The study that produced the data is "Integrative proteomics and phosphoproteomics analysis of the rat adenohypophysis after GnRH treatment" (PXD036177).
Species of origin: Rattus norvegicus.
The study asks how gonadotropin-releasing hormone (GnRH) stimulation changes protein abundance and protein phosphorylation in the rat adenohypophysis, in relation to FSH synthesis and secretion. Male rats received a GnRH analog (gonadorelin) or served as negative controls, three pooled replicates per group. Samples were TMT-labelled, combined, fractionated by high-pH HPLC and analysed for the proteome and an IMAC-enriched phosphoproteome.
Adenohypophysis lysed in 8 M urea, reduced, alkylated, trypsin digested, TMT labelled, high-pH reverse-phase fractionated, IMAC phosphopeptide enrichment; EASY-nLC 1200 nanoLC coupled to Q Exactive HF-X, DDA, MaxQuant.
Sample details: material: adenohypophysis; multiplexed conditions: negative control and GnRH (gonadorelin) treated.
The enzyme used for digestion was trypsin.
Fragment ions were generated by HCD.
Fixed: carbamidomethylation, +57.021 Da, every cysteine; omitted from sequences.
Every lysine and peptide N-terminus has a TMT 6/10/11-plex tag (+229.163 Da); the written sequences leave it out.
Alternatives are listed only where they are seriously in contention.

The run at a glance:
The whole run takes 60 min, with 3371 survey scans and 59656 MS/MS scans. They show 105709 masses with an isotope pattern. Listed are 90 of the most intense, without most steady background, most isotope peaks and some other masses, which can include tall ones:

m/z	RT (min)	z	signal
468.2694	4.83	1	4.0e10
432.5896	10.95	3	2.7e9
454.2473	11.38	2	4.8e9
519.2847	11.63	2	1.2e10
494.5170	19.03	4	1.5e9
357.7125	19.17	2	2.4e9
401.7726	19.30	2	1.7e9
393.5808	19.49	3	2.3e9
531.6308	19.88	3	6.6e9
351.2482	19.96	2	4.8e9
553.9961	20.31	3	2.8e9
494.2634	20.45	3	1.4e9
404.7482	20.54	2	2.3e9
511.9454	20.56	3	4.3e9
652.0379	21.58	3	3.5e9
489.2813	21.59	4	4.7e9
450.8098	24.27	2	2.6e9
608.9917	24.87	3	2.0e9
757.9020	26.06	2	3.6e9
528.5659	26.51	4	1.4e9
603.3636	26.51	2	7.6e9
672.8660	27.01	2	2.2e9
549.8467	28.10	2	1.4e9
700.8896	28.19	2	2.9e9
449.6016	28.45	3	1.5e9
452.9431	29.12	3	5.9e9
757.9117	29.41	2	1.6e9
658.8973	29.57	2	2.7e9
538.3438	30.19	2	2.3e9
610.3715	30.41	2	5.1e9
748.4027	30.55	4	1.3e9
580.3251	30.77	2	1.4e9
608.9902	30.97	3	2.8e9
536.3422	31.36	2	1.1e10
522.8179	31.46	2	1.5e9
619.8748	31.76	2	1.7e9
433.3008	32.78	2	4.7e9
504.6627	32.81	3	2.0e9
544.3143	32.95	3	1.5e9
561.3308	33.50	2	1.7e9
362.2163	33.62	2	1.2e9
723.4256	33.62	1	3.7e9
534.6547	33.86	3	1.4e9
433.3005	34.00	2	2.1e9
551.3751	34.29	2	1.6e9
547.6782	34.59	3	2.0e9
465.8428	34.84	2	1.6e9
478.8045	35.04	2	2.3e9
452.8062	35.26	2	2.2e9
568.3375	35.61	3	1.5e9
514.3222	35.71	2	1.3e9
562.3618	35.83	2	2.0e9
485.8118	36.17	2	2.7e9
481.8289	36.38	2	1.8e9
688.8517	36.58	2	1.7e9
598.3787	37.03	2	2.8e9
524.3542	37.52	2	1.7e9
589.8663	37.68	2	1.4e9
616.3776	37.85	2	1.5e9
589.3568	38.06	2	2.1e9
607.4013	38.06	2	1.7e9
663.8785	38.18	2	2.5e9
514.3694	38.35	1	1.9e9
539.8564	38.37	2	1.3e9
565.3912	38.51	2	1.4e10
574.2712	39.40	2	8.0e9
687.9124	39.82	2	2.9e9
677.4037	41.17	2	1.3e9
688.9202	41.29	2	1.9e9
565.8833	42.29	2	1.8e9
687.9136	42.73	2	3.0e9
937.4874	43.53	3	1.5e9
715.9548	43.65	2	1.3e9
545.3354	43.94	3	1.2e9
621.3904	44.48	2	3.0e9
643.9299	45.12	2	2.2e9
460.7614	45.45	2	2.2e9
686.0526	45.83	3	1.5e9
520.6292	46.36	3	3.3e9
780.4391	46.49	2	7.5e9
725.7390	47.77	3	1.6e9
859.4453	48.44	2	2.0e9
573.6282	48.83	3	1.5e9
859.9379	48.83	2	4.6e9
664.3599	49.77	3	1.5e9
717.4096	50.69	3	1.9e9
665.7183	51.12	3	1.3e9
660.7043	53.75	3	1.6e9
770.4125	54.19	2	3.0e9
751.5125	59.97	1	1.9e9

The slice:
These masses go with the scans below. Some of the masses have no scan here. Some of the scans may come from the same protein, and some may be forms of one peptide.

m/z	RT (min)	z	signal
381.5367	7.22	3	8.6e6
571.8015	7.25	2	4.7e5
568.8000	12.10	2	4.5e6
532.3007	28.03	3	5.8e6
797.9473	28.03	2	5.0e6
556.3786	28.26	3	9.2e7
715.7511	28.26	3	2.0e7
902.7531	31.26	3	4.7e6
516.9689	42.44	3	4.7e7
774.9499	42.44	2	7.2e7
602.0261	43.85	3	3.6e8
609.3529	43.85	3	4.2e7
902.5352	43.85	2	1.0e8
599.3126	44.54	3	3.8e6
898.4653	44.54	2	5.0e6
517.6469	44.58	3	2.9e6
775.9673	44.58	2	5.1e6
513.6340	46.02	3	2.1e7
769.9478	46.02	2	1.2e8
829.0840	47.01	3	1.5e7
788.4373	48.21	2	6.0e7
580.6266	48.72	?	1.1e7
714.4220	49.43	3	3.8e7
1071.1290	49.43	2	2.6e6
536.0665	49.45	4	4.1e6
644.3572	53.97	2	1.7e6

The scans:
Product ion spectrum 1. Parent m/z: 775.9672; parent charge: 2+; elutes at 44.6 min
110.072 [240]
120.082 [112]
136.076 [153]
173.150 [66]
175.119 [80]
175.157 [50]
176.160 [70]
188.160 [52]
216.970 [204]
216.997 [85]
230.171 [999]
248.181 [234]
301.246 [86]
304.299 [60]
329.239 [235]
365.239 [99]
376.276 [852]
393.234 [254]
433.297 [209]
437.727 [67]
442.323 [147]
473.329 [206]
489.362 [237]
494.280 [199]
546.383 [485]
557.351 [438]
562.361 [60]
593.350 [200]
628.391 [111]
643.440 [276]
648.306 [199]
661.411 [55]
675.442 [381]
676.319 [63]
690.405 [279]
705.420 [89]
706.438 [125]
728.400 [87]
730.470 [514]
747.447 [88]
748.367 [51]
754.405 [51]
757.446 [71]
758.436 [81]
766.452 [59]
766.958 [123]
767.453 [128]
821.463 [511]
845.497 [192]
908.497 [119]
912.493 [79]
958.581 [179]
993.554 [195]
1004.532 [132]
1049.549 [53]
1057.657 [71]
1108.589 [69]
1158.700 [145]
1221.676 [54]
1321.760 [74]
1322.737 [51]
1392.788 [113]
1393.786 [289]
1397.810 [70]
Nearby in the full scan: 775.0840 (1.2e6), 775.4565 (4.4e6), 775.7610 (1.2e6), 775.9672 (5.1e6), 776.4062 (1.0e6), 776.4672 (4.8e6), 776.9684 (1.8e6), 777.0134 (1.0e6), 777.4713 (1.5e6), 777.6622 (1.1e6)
Interpreted peaks: 376.28 = y1 +K; 433.30 = y2 +G; 546.38 = y3 +L; 643.44 = y4 +P; 730.47 = y5 +S; 845.50 = y6 +D; 958.58 = y7 +L; 1057.66 = y8 +V; 1158.70 = y9 +T; 393.23 = b1 +Y; 494.28 = b2 +T; 593.35 = b3 +V; 706.44 = b4 +L; 821.46 = b5 +D; 908.50 = b6 +S; 365.24 = a1; 766.96 = parent-H2O 2+; 767.45 = parent-NH3 2+; 136.08 = Y immonium; 230.17 = tag ion
Candidate sequences:
1. YTVLDSPLGK, secure
From: Methylated-DNA--protein-cysteine methyltransferase (Mgmt, P24528)

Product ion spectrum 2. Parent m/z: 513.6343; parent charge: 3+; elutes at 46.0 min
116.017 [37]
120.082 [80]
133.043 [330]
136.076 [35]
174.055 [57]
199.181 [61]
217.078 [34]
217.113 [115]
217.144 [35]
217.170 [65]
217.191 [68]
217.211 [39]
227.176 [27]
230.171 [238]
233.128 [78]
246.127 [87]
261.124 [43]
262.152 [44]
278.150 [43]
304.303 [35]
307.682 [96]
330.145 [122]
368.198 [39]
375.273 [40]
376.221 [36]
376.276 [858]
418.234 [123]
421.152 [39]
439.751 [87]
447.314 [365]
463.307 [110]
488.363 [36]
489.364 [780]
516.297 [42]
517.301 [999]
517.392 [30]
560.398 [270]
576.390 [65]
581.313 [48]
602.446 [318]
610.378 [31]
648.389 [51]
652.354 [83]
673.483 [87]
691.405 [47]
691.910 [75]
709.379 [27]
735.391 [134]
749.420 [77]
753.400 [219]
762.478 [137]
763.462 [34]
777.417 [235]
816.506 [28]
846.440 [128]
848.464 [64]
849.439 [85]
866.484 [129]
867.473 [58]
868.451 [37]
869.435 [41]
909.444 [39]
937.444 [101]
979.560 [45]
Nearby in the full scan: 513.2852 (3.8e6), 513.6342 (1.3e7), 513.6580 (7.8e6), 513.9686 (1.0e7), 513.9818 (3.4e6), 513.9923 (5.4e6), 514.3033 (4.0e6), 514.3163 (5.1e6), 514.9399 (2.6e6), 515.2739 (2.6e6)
Interpreted peaks: 376.28 = y1 +K; 489.36 = y2 +I; 602.45 = y3 +I; 762.48 = y4 +C; 418.23 = b2 +MG; 517.30 = b3 +V; 777.42 = b5 +PY; 937.44 = b6 +C; 749.42 = a5; 199.18 = II-CO internal; 227.18 = II internal; 233.13 = PY-CO internal; 261.12 = PY internal; 421.15 = PYC internal; 133.04 = C(cam) immonium; 136.08 = Y immonium; 230.17 = tag ion
Candidate sequences:
1. MGVPYCIIK, secure
From: Large ribosomal subunit protein eL8 (Rpl7a, P62425)

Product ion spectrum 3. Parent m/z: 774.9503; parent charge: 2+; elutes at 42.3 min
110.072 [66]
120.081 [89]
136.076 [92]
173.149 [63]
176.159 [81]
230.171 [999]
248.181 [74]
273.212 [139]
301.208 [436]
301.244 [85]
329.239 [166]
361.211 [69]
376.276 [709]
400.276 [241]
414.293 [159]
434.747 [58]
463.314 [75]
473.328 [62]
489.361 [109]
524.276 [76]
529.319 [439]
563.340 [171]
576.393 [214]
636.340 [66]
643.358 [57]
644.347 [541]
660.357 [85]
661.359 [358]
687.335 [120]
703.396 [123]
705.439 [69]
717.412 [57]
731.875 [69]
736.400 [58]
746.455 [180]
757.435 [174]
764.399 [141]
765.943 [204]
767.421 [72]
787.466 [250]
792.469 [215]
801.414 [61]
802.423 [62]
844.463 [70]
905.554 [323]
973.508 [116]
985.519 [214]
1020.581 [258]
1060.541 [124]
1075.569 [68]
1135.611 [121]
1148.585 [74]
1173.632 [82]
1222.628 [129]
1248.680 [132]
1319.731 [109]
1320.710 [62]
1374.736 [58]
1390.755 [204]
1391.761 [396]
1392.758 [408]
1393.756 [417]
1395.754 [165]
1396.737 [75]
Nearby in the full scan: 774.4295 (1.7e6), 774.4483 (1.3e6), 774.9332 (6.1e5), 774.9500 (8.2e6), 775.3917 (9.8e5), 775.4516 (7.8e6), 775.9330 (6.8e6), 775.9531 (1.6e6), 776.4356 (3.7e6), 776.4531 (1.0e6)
Interpreted peaks: 376.28 = y1 +K; 489.36 = y2 +I; 576.39 = y3 +S; 705.44 = y4 +E; 792.47 = y5 +S; 905.55 = y6 +I; 1020.58 = y7 +D; 1135.61 = y8 +D; 1248.68 = y9 +L; 301.21 = b1 +A; 414.29 = b2 +L; 529.32 = b3 +D; 644.35 = b4 +D; 757.44 = b5 +I; 844.46 = b6 +S; 973.51 = b7 +E; 1060.54 = b8 +S; 1173.63 = b9 +I; 273.21 = a1; 765.94 = parent-H2O 2+; 230.17 = tag ion
Candidate sequences:
1. ALDDISESIK, secure
From: Oligoribonuclease, mitochondrial (Rexo2, Q5U1X1)
Another precursor seems to contribute: VFCQPWQK, 2+, precursor 775.93. Ions: 636.34 = b3; 764.40 = b4; 787.47 = y4; 1222.63 = y7

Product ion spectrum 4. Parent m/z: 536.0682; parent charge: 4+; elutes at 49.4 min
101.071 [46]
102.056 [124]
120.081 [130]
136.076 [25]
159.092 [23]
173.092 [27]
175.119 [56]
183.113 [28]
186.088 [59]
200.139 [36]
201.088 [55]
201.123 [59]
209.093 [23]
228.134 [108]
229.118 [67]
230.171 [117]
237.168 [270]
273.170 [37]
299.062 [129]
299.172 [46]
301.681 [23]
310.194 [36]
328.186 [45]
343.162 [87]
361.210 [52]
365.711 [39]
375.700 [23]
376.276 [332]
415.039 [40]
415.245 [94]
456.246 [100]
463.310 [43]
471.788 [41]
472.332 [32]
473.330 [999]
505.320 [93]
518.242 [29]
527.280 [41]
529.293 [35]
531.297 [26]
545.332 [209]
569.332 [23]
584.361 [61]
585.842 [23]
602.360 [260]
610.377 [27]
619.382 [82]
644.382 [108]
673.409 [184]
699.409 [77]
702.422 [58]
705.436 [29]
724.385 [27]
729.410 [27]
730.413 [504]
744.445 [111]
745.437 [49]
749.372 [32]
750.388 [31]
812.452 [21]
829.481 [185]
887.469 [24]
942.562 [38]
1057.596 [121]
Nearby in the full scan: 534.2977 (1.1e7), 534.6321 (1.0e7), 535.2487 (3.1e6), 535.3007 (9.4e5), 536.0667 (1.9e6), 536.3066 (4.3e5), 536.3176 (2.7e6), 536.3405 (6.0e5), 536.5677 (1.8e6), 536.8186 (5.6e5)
Interpreted peaks: 376.28 = y1 +K; 473.33 = y2 +P; 237.17 = y2 2+; 673.41 = y4 +AE; 744.45 = y5 +A; 361.21 = b1 +M; 545.33 = b3 +IA; 602.36 = b4 +G; 730.41 = b5 +Q; 829.48 = b6 +V; 942.56 = b7 +L; 1057.60 = b8 +D; 584.36 = y3-H2O; 812.45 = b6-NH3; 702.42 = a5; 173.09 = AE-CO internal; 186.09 = GQ internal; 200.14 = QV-CO internal; 201.09 = AE internal; 201.12 = LD-CO internal; 228.13 = QV internal; 229.12 = LD internal; 299.17 = NLA internal; 328.19 = VLD internal; 343.16 = DIN internal; 456.25 = QVLD internal; 101.07 = Q immonium; 102.06 = E immonium; 230.17 = tag ion
Candidate sequences:
1. MIAGQVLDINLAAEPK, secure
From: Heterogeneous nuclear ribonucleoprotein C (Hnrnpc, G3V9R8)

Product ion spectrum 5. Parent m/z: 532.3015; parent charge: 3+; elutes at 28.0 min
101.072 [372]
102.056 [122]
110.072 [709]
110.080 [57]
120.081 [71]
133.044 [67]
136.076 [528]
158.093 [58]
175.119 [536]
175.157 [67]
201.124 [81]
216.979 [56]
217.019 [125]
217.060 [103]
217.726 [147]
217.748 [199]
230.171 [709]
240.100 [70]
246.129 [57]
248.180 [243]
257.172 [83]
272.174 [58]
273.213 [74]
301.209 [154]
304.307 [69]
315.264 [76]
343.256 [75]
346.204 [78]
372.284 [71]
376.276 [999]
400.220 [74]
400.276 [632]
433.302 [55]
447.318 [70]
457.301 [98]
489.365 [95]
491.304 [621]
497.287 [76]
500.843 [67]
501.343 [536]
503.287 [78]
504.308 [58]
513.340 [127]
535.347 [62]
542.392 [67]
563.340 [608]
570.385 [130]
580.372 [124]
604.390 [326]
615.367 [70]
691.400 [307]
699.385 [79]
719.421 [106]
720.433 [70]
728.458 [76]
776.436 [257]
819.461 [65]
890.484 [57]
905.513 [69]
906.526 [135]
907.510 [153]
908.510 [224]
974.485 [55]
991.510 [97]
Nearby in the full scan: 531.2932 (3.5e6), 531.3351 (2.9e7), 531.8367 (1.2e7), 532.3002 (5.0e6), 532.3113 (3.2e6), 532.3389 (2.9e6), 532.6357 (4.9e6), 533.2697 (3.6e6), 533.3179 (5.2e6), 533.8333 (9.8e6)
Interpreted peaks: 376.28 = y1 +K; 491.30 = y2 +D; 604.39 = y3 +L; 719.42 = y4 +D; 776.44 = y5 +G; 301.21 = b1 +A; 400.28 = b2 +V; 563.34 = b3 +Y; 691.40 = b4 +Q; 819.46 = b5 +Q; 991.51 = b7 +GD; 974.49 = b7-NH3; 273.21 = a1; 372.28 = a2; 535.35 = a3; 101.07 = Q immonium; 136.08 = Y immonium; 230.17 = tag ion
Candidate sequences:
1. AVYQQGDLDK, secure
From: Prolyl 4-hydroxylase subunit alpha-1 (P4ha1, P54001)

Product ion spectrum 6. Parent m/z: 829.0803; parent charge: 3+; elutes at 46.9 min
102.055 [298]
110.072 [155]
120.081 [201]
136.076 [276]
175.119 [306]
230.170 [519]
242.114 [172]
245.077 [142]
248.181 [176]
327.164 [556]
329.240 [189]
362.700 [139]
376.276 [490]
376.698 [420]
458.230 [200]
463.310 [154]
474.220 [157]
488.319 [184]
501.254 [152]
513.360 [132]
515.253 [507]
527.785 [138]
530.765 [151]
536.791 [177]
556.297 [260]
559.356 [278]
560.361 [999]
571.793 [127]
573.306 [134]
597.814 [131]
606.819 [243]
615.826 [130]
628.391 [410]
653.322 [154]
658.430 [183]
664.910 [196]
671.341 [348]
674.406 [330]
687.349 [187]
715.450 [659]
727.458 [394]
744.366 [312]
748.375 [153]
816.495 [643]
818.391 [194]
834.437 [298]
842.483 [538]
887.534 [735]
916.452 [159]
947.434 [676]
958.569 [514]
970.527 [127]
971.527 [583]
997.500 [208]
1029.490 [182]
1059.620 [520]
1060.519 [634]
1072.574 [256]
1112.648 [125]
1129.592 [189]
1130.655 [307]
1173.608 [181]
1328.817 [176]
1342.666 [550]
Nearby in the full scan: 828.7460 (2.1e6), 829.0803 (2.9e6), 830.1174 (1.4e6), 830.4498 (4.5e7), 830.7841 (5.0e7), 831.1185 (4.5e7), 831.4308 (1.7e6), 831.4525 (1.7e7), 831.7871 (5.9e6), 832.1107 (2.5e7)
Interpreted peaks: 376.28 = y1 +K; 463.31 = y2 +S; 560.36 = y3 +P; 674.41 = y4 +N; 834.44 = y5 +C; 997.50 = y6 +Y; 573.31 = b3 +DLD; 687.35 = b4 +N; 818.39 = b5 +M; 947.43 = b6 +E; 1060.52 = b7 +L; 1173.61 = b8 +I; 102.06 = E immonium; 136.08 = Y immonium; 230.17 = tag ion
Candidate sequences:
1. DLDNMELIENAYCNPSK via the M+1 peak, secure
From: Protein mono-ADP-ribosyltransferase PARP12 (Parp12, A6IET7)

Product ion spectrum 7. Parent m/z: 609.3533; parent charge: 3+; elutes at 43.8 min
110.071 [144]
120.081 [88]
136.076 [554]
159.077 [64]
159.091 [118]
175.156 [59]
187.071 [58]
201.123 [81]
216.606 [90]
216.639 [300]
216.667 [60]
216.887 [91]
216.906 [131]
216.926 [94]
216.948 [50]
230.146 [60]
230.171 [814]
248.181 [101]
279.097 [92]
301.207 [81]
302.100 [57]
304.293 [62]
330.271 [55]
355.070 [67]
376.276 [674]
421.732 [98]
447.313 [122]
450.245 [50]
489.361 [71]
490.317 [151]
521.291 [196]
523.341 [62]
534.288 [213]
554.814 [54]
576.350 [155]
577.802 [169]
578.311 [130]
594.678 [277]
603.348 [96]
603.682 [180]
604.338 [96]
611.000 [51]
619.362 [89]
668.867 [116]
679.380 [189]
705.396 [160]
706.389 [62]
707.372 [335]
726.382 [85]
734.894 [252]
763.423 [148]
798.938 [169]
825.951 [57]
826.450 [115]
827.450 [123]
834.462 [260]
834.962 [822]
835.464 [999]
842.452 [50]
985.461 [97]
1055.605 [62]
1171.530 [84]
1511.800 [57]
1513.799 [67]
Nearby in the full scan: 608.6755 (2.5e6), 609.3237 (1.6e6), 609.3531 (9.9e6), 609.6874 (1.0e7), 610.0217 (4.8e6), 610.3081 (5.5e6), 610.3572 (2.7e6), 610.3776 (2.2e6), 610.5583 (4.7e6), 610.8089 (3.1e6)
Interpreted peaks: no assignments
Candidate sequences: no reliable match

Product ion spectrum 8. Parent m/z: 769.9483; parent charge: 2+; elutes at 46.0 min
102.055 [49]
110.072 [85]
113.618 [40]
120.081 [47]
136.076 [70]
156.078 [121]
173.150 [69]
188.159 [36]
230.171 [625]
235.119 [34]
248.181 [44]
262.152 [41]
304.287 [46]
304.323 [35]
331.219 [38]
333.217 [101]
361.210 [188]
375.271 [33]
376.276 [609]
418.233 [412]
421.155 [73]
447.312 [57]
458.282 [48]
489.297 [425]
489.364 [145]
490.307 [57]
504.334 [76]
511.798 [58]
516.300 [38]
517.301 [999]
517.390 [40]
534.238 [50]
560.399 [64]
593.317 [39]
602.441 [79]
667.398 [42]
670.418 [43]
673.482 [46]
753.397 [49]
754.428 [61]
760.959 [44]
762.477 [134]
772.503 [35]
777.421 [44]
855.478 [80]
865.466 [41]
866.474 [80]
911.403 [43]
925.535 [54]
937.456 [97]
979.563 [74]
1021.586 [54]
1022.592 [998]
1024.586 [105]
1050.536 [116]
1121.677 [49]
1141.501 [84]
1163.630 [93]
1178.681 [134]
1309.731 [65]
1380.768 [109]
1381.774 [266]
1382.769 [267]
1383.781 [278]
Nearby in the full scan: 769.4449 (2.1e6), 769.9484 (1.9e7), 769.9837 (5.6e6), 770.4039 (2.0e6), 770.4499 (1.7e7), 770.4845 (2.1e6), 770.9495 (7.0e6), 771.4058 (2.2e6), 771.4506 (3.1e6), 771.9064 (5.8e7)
Same neutral mass as scan 2, in a different charge state and at about the same time. Recurring here: that scan's b2, b3, b5, b6, y1, y2, y3 and y4.
Interpreted peaks: 376.28 = y1 +K; 489.36 = y2 +I; 602.44 = y3 +I; 762.48 = y4 +C; 925.54 = y5 +Y; 1022.59 = y6 +P; 511.80 = y6 2+; 1121.68 = y7 +V; 1178.68 = y8 +G; 361.21 = b1 +M; 418.23 = b2 +G; 517.30 = b3 +V; 777.42 = b5 +PY; 937.46 = b6 +C; 1050.54 = b7 +I; 1163.63 = b8 +I; 333.22 = a1; 489.30 = a3; 421.16 = PYC internal; 534.24 = PYCI internal; 136.08 = Y immonium; 230.17 = tag ion
Candidate sequences:
1. MGVPYCIIK, secure
From: Large ribosomal subunit protein eL8 (Rpl7a, P62425)

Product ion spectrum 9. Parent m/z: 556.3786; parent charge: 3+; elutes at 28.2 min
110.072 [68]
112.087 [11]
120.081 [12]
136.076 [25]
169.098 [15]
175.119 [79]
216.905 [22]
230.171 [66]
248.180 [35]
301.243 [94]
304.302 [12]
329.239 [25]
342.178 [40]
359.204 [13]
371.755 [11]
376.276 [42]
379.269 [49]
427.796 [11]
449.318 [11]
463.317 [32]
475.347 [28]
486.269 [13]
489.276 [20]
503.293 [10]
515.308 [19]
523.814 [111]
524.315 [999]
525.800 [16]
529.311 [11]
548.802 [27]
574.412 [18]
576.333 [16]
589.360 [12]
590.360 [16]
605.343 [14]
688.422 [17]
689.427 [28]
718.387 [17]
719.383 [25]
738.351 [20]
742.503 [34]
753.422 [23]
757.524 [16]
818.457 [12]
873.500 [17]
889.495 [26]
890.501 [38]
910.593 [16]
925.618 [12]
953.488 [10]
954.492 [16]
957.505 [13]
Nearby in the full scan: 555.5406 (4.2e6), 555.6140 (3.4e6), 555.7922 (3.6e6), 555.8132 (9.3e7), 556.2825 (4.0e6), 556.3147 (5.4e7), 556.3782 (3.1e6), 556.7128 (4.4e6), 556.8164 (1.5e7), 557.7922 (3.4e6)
Interpreted peaks: 376.28 = y1 +K; 475.35 = y2 +V; 574.41 = y3 +V; 742.50 = y5 +PA; 371.76 = y5 2+; 910.59 = y7 +PA; 757.52 = b3 +KVA; 379.27 = b3 2+; 427.80 = b4 2+ +P; 925.62 = b5 +A; 463.32 = b5 2+; 230.17 = tag ion
Candidate sequences:
1. KVAPAPAVVK, probable
From: Large ribosomal subunit protein eL8 (Rpl7a, P62425)

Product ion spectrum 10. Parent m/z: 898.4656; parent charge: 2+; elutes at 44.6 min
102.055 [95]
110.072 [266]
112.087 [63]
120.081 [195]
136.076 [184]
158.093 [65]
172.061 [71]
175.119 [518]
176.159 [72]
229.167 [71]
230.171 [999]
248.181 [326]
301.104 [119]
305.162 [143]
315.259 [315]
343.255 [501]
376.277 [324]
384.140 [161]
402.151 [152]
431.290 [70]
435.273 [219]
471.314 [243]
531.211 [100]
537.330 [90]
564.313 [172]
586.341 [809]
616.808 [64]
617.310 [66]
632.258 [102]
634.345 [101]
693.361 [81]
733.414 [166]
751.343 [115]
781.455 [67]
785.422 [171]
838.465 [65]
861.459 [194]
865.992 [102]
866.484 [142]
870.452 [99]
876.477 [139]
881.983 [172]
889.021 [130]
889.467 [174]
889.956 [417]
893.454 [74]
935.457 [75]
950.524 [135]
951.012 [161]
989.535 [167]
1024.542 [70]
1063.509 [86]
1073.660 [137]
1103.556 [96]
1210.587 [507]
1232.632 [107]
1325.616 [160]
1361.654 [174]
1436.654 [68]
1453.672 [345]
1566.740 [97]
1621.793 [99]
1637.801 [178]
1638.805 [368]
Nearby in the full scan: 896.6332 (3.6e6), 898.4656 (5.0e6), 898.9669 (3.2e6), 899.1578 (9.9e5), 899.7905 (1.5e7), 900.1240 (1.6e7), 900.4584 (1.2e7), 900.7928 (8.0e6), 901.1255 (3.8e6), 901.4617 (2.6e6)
Interpreted peaks: 175.12 = y1 +R; 435.27 = y3 +LF; 564.31 = y4 +E; 693.36 = y5 +E; 935.46 = y7 +QN; 1063.51 = y8 +Q; 1210.59 = y9 +F; 1325.62 = y10 +D; 1453.67 = y11 +Q; 343.26 = b1 +I; 471.31 = b2 +Q; 586.34 = b3 +D; 733.41 = b4 +F; 861.46 = b5 +Q; 989.54 = b6 +Q; 1103.56 = b7 +N; 1232.63 = b8 +E; 1361.65 = b9 +E; 1621.79 = b11 +LF; 158.09 = y1-NH3; 305.16 = y2-NH3; 1436.65 = y11-NH3; 315.26 = a1; 889.47 = parent-H2O 2+; 889.96 = parent-NH3 2+; 102.06 = E immonium; 112.09 = R-NH3 immonium; 120.08 = F immonium; 230.17 = tag ion
Candidate sequences:
1. IQDFQQNEELFR, secure
From: Phytanoyl-CoA dioxygenase, peroxisomal (Phyh, P57093)

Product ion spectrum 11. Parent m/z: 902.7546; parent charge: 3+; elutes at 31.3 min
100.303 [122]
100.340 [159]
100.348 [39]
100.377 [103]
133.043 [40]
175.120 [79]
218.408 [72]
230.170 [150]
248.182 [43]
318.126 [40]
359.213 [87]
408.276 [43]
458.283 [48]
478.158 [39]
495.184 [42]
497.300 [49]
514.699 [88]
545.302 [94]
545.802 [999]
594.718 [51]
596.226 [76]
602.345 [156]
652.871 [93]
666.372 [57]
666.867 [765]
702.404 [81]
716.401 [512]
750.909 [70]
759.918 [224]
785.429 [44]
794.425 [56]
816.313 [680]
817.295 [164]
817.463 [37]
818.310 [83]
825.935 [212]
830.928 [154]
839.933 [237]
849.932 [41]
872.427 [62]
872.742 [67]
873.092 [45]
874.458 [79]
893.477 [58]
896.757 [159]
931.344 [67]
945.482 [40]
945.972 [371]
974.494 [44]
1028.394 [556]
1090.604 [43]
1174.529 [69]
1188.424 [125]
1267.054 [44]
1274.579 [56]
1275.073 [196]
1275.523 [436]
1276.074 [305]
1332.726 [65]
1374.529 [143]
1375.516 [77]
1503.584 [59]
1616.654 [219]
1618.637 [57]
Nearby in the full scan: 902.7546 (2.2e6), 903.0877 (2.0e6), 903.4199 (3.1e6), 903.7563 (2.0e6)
Interpreted peaks: 175.12 = y1 +R; 495.18 = y3 +CC; 596.23 = y4 +T; 816.31 = y6 +GY; 931.34 = y7 +D; 1028.39 = y8 +P; 514.70 = y8 2+; 1188.42 = y9 +C; 594.72 = y9 2+; 1374.53 = y11 +VS; 1503.58 = y12 +E; 1616.65 = y13 +L; 1174.53 = y17 2+; 359.21 = b1 +E; 458.28 = b2 +V; 408.28 = b3 2+ +K; 1090.60 = b5 +CD; 545.80 = b5 2+; 602.35 = b6 2+ +L; 1332.73 = b7 +E; 666.87 = b7 2+; 716.40 = b8 2+ +V; 759.92 = b9 2+ +S; 839.93 = b10 2+ +C; 945.97 = b12 2+ +PD; 974.49 = b13 2+ +G; 318.13 = y2-NH3; 478.16 = y3-NH3; 750.91 = b9-H2O 2+; 830.93 = b10-H2O 2+; 896.76 = parent-H2O 3+; 133.04 = C(cam) immonium; 230.17 = tag ion
Candidate sequences:
1. EVKCDLEVSCPDGYTCCR, secure
From: Progranulin (Grn, P23785)

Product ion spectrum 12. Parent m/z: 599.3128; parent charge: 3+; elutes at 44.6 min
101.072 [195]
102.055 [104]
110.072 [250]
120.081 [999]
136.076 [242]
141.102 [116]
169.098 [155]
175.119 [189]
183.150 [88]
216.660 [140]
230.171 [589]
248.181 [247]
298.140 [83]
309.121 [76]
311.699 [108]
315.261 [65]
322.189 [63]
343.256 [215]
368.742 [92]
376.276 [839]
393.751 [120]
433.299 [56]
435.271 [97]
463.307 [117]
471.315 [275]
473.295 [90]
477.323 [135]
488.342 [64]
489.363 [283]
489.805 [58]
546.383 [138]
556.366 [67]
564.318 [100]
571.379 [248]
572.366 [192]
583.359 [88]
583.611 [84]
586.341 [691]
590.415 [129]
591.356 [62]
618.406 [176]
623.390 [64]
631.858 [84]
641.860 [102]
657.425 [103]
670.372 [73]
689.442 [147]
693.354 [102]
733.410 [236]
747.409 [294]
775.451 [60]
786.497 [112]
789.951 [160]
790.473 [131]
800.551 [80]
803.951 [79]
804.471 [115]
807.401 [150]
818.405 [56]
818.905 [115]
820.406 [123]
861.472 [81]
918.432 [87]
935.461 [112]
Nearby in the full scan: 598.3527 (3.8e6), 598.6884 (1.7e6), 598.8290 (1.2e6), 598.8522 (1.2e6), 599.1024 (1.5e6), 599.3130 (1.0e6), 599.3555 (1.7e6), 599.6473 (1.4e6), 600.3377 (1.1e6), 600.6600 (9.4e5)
Same neutral mass as scan 10, at another charge and at about the same time. Shared peaks include that scan's b3, b4, b5, y1, y3, y4, y5 and y7.
Interpreted peaks: 175.12 = y1 +R; 322.19 = y2 +F; 435.27 = y3 +L; 564.32 = y4 +E; 693.35 = y5 +E; 807.40 = y6 +N; 935.46 = y7 +Q; 343.26 = b1 +I; 471.32 = b2 +Q; 586.34 = b3 +D; 733.41 = b4 +F; 861.47 = b5 +Q; 918.43 = y7-NH3; 315.26 = a1; 101.07 = Q immonium; 102.06 = E immonium; 120.08 = F immonium; 230.17 = tag ion
Candidate sequences:
1. IQDFQQNEELFR, secure
From: Phytanoyl-CoA dioxygenase, peroxisomal (Phyh, P57093)

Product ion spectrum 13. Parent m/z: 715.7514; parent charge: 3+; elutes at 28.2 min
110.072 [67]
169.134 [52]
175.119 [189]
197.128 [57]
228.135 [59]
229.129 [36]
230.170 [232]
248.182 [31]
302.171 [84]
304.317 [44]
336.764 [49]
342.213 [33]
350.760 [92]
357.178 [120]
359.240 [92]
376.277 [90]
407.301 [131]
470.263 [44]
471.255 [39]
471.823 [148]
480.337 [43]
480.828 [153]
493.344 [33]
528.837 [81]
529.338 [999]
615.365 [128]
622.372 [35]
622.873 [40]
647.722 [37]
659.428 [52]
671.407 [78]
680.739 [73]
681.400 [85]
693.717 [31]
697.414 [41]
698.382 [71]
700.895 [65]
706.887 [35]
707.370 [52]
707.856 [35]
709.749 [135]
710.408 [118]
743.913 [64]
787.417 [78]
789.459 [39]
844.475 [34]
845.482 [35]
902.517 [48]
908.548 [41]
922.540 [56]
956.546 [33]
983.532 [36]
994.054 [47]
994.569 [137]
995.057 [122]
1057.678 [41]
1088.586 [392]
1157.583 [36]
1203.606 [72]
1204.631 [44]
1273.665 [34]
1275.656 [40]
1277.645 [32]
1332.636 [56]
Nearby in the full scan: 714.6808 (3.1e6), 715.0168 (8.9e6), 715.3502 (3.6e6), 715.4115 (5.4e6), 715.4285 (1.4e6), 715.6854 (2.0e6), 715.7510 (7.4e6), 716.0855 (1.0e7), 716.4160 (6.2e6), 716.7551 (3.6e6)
Interpreted peaks: 302.17 = y3 +PVS; 659.43 = y4 +K; 902.52 = y6 +NE; 1088.59 = y8 +GE; 1203.61 = y9 +N(+0.98); 1332.64 = y10 +E; 350.76 = b2 2+ +KI; 407.30 = b3 2+ +I; 471.82 = b4 2+ +E; 1057.68 = b5 +N(+0.98); 529.34 = b5 2+; 622.37 = b7 2+ +GE; 743.91 = b9 2+ +NE; 922.54 = b10 2+ +K; 709.75 = parent-H2O 3+; 169.13 = PV-CO internal; 197.13 = PV internal; 230.17 = tag ion; 622.87 = b7 2+ iso1
Candidate sequences:
1. KIIEN(+0.98)GENEKPVS, secure
From: Oligoribonuclease, mitochondrial (Rexo2, Q5U1X1)

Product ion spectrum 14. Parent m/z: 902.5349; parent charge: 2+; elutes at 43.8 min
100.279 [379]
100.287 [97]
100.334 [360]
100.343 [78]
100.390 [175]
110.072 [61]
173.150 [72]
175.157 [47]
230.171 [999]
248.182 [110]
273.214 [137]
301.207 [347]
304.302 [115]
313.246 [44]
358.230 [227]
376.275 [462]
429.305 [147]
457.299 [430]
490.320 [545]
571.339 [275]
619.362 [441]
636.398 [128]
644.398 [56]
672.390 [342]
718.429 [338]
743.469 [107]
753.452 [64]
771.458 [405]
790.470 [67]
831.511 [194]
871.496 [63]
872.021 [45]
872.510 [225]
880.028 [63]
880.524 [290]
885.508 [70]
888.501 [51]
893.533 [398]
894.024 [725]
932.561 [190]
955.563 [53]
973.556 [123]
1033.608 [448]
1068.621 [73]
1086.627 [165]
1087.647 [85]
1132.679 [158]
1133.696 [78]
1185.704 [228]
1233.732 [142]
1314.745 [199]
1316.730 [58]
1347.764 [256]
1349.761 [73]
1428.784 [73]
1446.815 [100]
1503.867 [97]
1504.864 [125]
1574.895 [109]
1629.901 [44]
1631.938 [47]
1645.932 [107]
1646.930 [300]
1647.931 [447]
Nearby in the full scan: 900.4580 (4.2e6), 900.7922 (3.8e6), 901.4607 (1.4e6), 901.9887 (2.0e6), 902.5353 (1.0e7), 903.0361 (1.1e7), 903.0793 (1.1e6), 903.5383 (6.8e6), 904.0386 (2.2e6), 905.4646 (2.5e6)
Interpreted peaks: 376.28 = y1 +K; 490.32 = y2 +N; 619.36 = y3 +E; 718.43 = y4 +V; 831.51 = y5 +L; 932.56 = y6 +T; 1033.61 = y7 +T; 1132.68 = y8 +V; 1233.73 = y9 +T; 1347.76 = y10 +N; 1446.82 = y11 +V; 1503.87 = y12 +G; 301.21 = b1 +A; 358.23 = b2 +G; 457.30 = b3 +V; 571.34 = b4 +N; 672.39 = b5 +T; 771.46 = b6 +V; 872.51 = b7 +T; 973.56 = b8 +T; 1086.63 = b9 +L; 1185.70 = b10 +V; 1314.75 = b11 +E; 1428.78 = b12 +N; 753.45 = b6-H2O; 1068.62 = b9-H2O; 273.21 = a1; 429.31 = a3; 644.40 = a5; 893.53 = parent-H2O 2+; 894.02 = parent-NH3 2+; 230.17 = tag ion; 1504.86 = y12 iso1
Candidate sequences:
1. AGVNTVTTLVENK, secure
From: Large ribosomal subunit protein eL8 (Rpl7a, P62425)

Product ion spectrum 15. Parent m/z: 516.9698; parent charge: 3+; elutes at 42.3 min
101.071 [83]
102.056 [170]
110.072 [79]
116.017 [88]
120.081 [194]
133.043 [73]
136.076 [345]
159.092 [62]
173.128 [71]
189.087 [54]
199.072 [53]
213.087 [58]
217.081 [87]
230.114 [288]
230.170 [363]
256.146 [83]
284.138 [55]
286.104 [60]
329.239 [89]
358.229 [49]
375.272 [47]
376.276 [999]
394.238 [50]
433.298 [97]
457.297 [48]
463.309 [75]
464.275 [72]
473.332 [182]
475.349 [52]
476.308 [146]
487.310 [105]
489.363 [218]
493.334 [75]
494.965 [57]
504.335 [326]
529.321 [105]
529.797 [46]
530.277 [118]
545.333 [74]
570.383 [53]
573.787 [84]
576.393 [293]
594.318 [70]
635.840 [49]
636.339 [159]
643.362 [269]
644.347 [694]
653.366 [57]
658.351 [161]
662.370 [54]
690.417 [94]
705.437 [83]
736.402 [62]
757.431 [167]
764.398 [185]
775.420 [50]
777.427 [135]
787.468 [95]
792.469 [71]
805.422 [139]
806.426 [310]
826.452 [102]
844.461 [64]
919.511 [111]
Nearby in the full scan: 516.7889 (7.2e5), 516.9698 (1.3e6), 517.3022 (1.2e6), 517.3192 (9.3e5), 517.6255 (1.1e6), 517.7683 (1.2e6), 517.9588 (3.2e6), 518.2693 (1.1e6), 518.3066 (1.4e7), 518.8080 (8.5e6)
The same neutral mass as scan 3, in a different charge state and at about the same time. The peaks in common include that scan's b4, b5, b6, y1, y2, y3, y4 and y5.
Interpreted peaks: 376.28 = y1 +K; 489.36 = y2 +I; 576.39 = y3 +S; 705.44 = y4 +E; 792.47 = y5 +S; 529.32 = b3 +ALD; 644.35 = b4 +D; 757.43 = b5 +I; 844.46 = b6 +S; 826.45 = b6-H2O; 102.06 = E immonium; 230.17 = tag ion
Candidate sequences:
1. ALDDISESIK, secure
From: Oligoribonuclease, mitochondrial (Rexo2, Q5U1X1)
Another precursor seems to contribute: VFCQPWQK, 3+, precursor 517.62. Ions: 476.31 = b2; 504.34 = y2; 636.34 = b3; 690.42 = y3; 764.40 = b4; 787.47 = y4

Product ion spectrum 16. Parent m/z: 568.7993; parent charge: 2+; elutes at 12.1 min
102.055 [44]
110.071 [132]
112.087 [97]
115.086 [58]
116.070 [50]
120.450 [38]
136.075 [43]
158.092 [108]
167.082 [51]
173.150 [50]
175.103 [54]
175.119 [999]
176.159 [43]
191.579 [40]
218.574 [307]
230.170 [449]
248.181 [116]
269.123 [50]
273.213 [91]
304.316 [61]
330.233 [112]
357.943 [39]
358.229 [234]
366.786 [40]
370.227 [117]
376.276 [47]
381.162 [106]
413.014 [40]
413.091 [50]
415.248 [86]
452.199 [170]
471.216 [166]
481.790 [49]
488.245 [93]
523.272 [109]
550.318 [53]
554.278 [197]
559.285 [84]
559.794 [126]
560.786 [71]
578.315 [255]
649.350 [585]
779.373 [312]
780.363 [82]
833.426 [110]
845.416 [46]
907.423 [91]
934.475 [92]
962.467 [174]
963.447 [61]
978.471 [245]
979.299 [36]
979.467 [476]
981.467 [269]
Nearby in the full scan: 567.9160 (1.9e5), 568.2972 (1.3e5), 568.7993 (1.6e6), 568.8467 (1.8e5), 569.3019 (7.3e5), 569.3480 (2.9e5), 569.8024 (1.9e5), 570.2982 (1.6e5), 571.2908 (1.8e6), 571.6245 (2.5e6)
Interpreted peaks: 175.12 = y1 +R; 488.25 = y4 +PSE; 559.29 = y5 +A; 779.37 = y7 +GY; 358.23 = b1 +Q; 415.25 = b2 +G; 578.32 = b3 +Y; 649.35 = b4 +A; 833.43 = b6 +PS; 962.47 = b7 +E; 158.09 = y1-NH3; 471.22 = y4-NH3; 330.23 = a1; 550.32 = a3; 559.79 = parent-H2O 2+; 102.06 = E immonium; 112.09 = R-NH3 immonium; 136.08 = Y immonium; 230.17 = tag ion
Candidate sequences:
1. QGYAPSER, secure
From: Phytanoyl-CoA dioxygenase, peroxisomal (Phyh, P57093)

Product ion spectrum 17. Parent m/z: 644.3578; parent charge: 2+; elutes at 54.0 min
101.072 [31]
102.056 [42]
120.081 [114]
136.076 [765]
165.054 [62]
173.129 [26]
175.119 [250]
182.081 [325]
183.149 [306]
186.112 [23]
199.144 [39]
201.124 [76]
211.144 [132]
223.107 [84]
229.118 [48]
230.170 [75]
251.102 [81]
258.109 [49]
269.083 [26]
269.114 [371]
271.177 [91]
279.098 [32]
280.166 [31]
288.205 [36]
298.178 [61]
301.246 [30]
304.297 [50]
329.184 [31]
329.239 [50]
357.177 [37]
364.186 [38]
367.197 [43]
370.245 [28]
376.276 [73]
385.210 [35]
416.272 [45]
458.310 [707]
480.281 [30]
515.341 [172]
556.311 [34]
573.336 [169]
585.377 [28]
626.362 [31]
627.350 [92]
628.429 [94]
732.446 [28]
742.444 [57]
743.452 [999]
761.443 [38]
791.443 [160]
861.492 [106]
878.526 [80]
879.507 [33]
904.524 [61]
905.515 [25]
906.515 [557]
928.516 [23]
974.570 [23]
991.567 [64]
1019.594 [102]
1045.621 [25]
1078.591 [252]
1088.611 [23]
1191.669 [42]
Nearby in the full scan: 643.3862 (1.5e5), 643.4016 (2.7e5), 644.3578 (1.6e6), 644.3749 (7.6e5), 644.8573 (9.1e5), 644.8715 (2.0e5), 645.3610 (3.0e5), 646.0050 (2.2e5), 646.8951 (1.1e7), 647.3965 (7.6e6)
Interpreted peaks: 182.08 = y1 +Y; 269.11 = y2 +S; 329.24 = b1 +V; 416.27 = b2 +S; 515.34 = b3 +V; 628.43 = b4 +L; 743.45 = b5 +D; 906.52 = b6 +Y; 1019.59 = b7 +L; 251.10 = y2-H2O; 364.19 = y3-H2O; 1088.61 = b8-H2O; 301.25 = a1; 878.53 = a6; 173.13 = LS-CO internal; 201.12 = LS internal; 229.12 = LD internal; 279.10 = DY internal; 136.08 = Y immonium; 230.17 = tag ion
Candidate sequences:
1. VSVLDYLSY, secure
From: Prolyl 4-hydroxylase subunit alpha-1 (P4ha1, P54001)

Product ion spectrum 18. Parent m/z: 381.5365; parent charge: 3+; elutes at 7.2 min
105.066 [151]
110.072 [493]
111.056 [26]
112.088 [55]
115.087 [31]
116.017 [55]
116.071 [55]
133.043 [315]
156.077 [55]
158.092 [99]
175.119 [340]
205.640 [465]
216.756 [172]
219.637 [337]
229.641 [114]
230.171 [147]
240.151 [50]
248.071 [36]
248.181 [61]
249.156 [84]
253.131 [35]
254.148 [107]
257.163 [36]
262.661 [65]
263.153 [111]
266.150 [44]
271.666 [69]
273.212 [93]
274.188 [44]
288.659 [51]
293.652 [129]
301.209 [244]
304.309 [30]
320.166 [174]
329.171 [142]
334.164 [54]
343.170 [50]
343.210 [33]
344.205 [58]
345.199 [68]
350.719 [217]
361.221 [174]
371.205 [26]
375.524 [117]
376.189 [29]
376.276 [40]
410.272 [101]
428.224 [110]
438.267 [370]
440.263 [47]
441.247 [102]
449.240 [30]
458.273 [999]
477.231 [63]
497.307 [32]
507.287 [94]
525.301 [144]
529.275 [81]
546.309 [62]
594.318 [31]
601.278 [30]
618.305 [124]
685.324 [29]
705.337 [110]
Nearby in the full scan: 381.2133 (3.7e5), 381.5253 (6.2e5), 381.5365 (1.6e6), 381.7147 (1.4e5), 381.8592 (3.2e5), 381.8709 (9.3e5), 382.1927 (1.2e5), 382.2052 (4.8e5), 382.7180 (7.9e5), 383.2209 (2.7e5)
Interpreted peaks: 175.12 = y1 +R; 274.19 = y2 +V; 361.22 = y3 +S; 458.27 = y4 +P; 229.64 = y4 2+; 618.31 = y5 +C; 705.34 = y6 +S; 301.21 = b1 +A; 438.27 = b2 +H; 219.64 = b2 2+; 525.30 = b3 +S; 263.15 = b3 2+; 685.32 = b4 +C; 343.17 = b4 2+; 158.09 = y1-NH3; 257.16 = y2-NH3; 343.21 = y3-H2O; 440.26 = y4-H2O; 441.25 = y4-NH3; 601.28 = y5-NH3; 507.29 = b3-H2O; 254.15 = b3-H2O 2+; 334.16 = b4-H2O 2+; 273.21 = a1; 410.27 = a2; 497.31 = a3; 248.07 = SC internal; 110.07 = H immonium; 112.09 = R-NH3 immonium; 133.04 = C(cam) immonium; 230.17 = tag ion
Candidate sequences:
1. AHSCPSVR, secure
From: Vitamin K-dependent protein S (Pros1, P53813)

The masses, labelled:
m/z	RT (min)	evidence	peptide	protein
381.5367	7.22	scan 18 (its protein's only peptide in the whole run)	AHSCPSVR	Pros1 (rests on one peptide)
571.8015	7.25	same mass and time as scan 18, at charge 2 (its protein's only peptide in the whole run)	AHSCPSVR	Pros1 (rests on one peptide)
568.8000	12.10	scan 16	QGYAPSER	Phyh
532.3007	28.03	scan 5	AVYQQGDLDK	P4ha1
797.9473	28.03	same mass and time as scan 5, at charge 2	AVYQQGDLDK	P4ha1
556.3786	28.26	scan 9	KVAPAPAVVK	Rpl7a
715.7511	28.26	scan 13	KIIEN(+0.98)GENEKPVS	Rexo2
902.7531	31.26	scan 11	EVKCDLEVSCPDGYTCCR	Grn
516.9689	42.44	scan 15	ALDDISESIK	Rexo2
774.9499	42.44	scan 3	ALDDISESIK	Rexo2
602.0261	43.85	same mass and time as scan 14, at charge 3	AGVNTVTTLVENK	Rpl7a
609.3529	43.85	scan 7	not assigned	-
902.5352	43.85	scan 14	AGVNTVTTLVENK	Rpl7a
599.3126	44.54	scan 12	IQDFQQNEELFR	Phyh
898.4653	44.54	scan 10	IQDFQQNEELFR	Phyh
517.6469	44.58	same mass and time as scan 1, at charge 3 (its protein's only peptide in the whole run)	YTVLDSPLGK	Mgmt (rests on one peptide)
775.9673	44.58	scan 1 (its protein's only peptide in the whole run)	YTVLDSPLGK	Mgmt (rests on one peptide)
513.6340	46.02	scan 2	MGVPYCIIK	Rpl7a
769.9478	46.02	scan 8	MGVPYCIIK	Rpl7a
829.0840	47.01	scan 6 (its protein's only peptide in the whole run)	DLDNMELIENAYCNPSK via the M+1 peak	Parp12 (rests on one peptide)
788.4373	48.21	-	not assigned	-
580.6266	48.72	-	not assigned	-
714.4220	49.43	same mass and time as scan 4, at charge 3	MIAGQVLDINLAAEPK	Hnrnpc
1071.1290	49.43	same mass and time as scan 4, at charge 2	MIAGQVLDINLAAEPK	Hnrnpc
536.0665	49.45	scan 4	MIAGQVLDINLAAEPK	Hnrnpc
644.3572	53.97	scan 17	VSVLDYLSY	P4ha1

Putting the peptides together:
- Scans 2, 8, 9 and 14: 3 peptides of Large ribosomal subunit protein eL8 (Rpl7a, P62425). These scans cover residues 11-20, 138-150 and 177-185 of its 266 residues.
- Scans 3, 13 and 15: 2 peptides of Oligoribonuclease, mitochondrial (Rexo2, Q5U1X1). These scans cover residues 196-205 and 225-237 of its 237 residues.
- Scans 5 and 17: 2 peptides of Prolyl 4-hydroxylase subunit alpha-1 (P4ha1, P54001). These scans cover residues 205-223 of its 534 residues.
- Scans 10, 12 and 16: 2 peptides of Phytanoyl-CoA dioxygenase, peroxisomal (Phyh, P57093). These scans cover residues 109-116 and 121-132 of its 338 residues.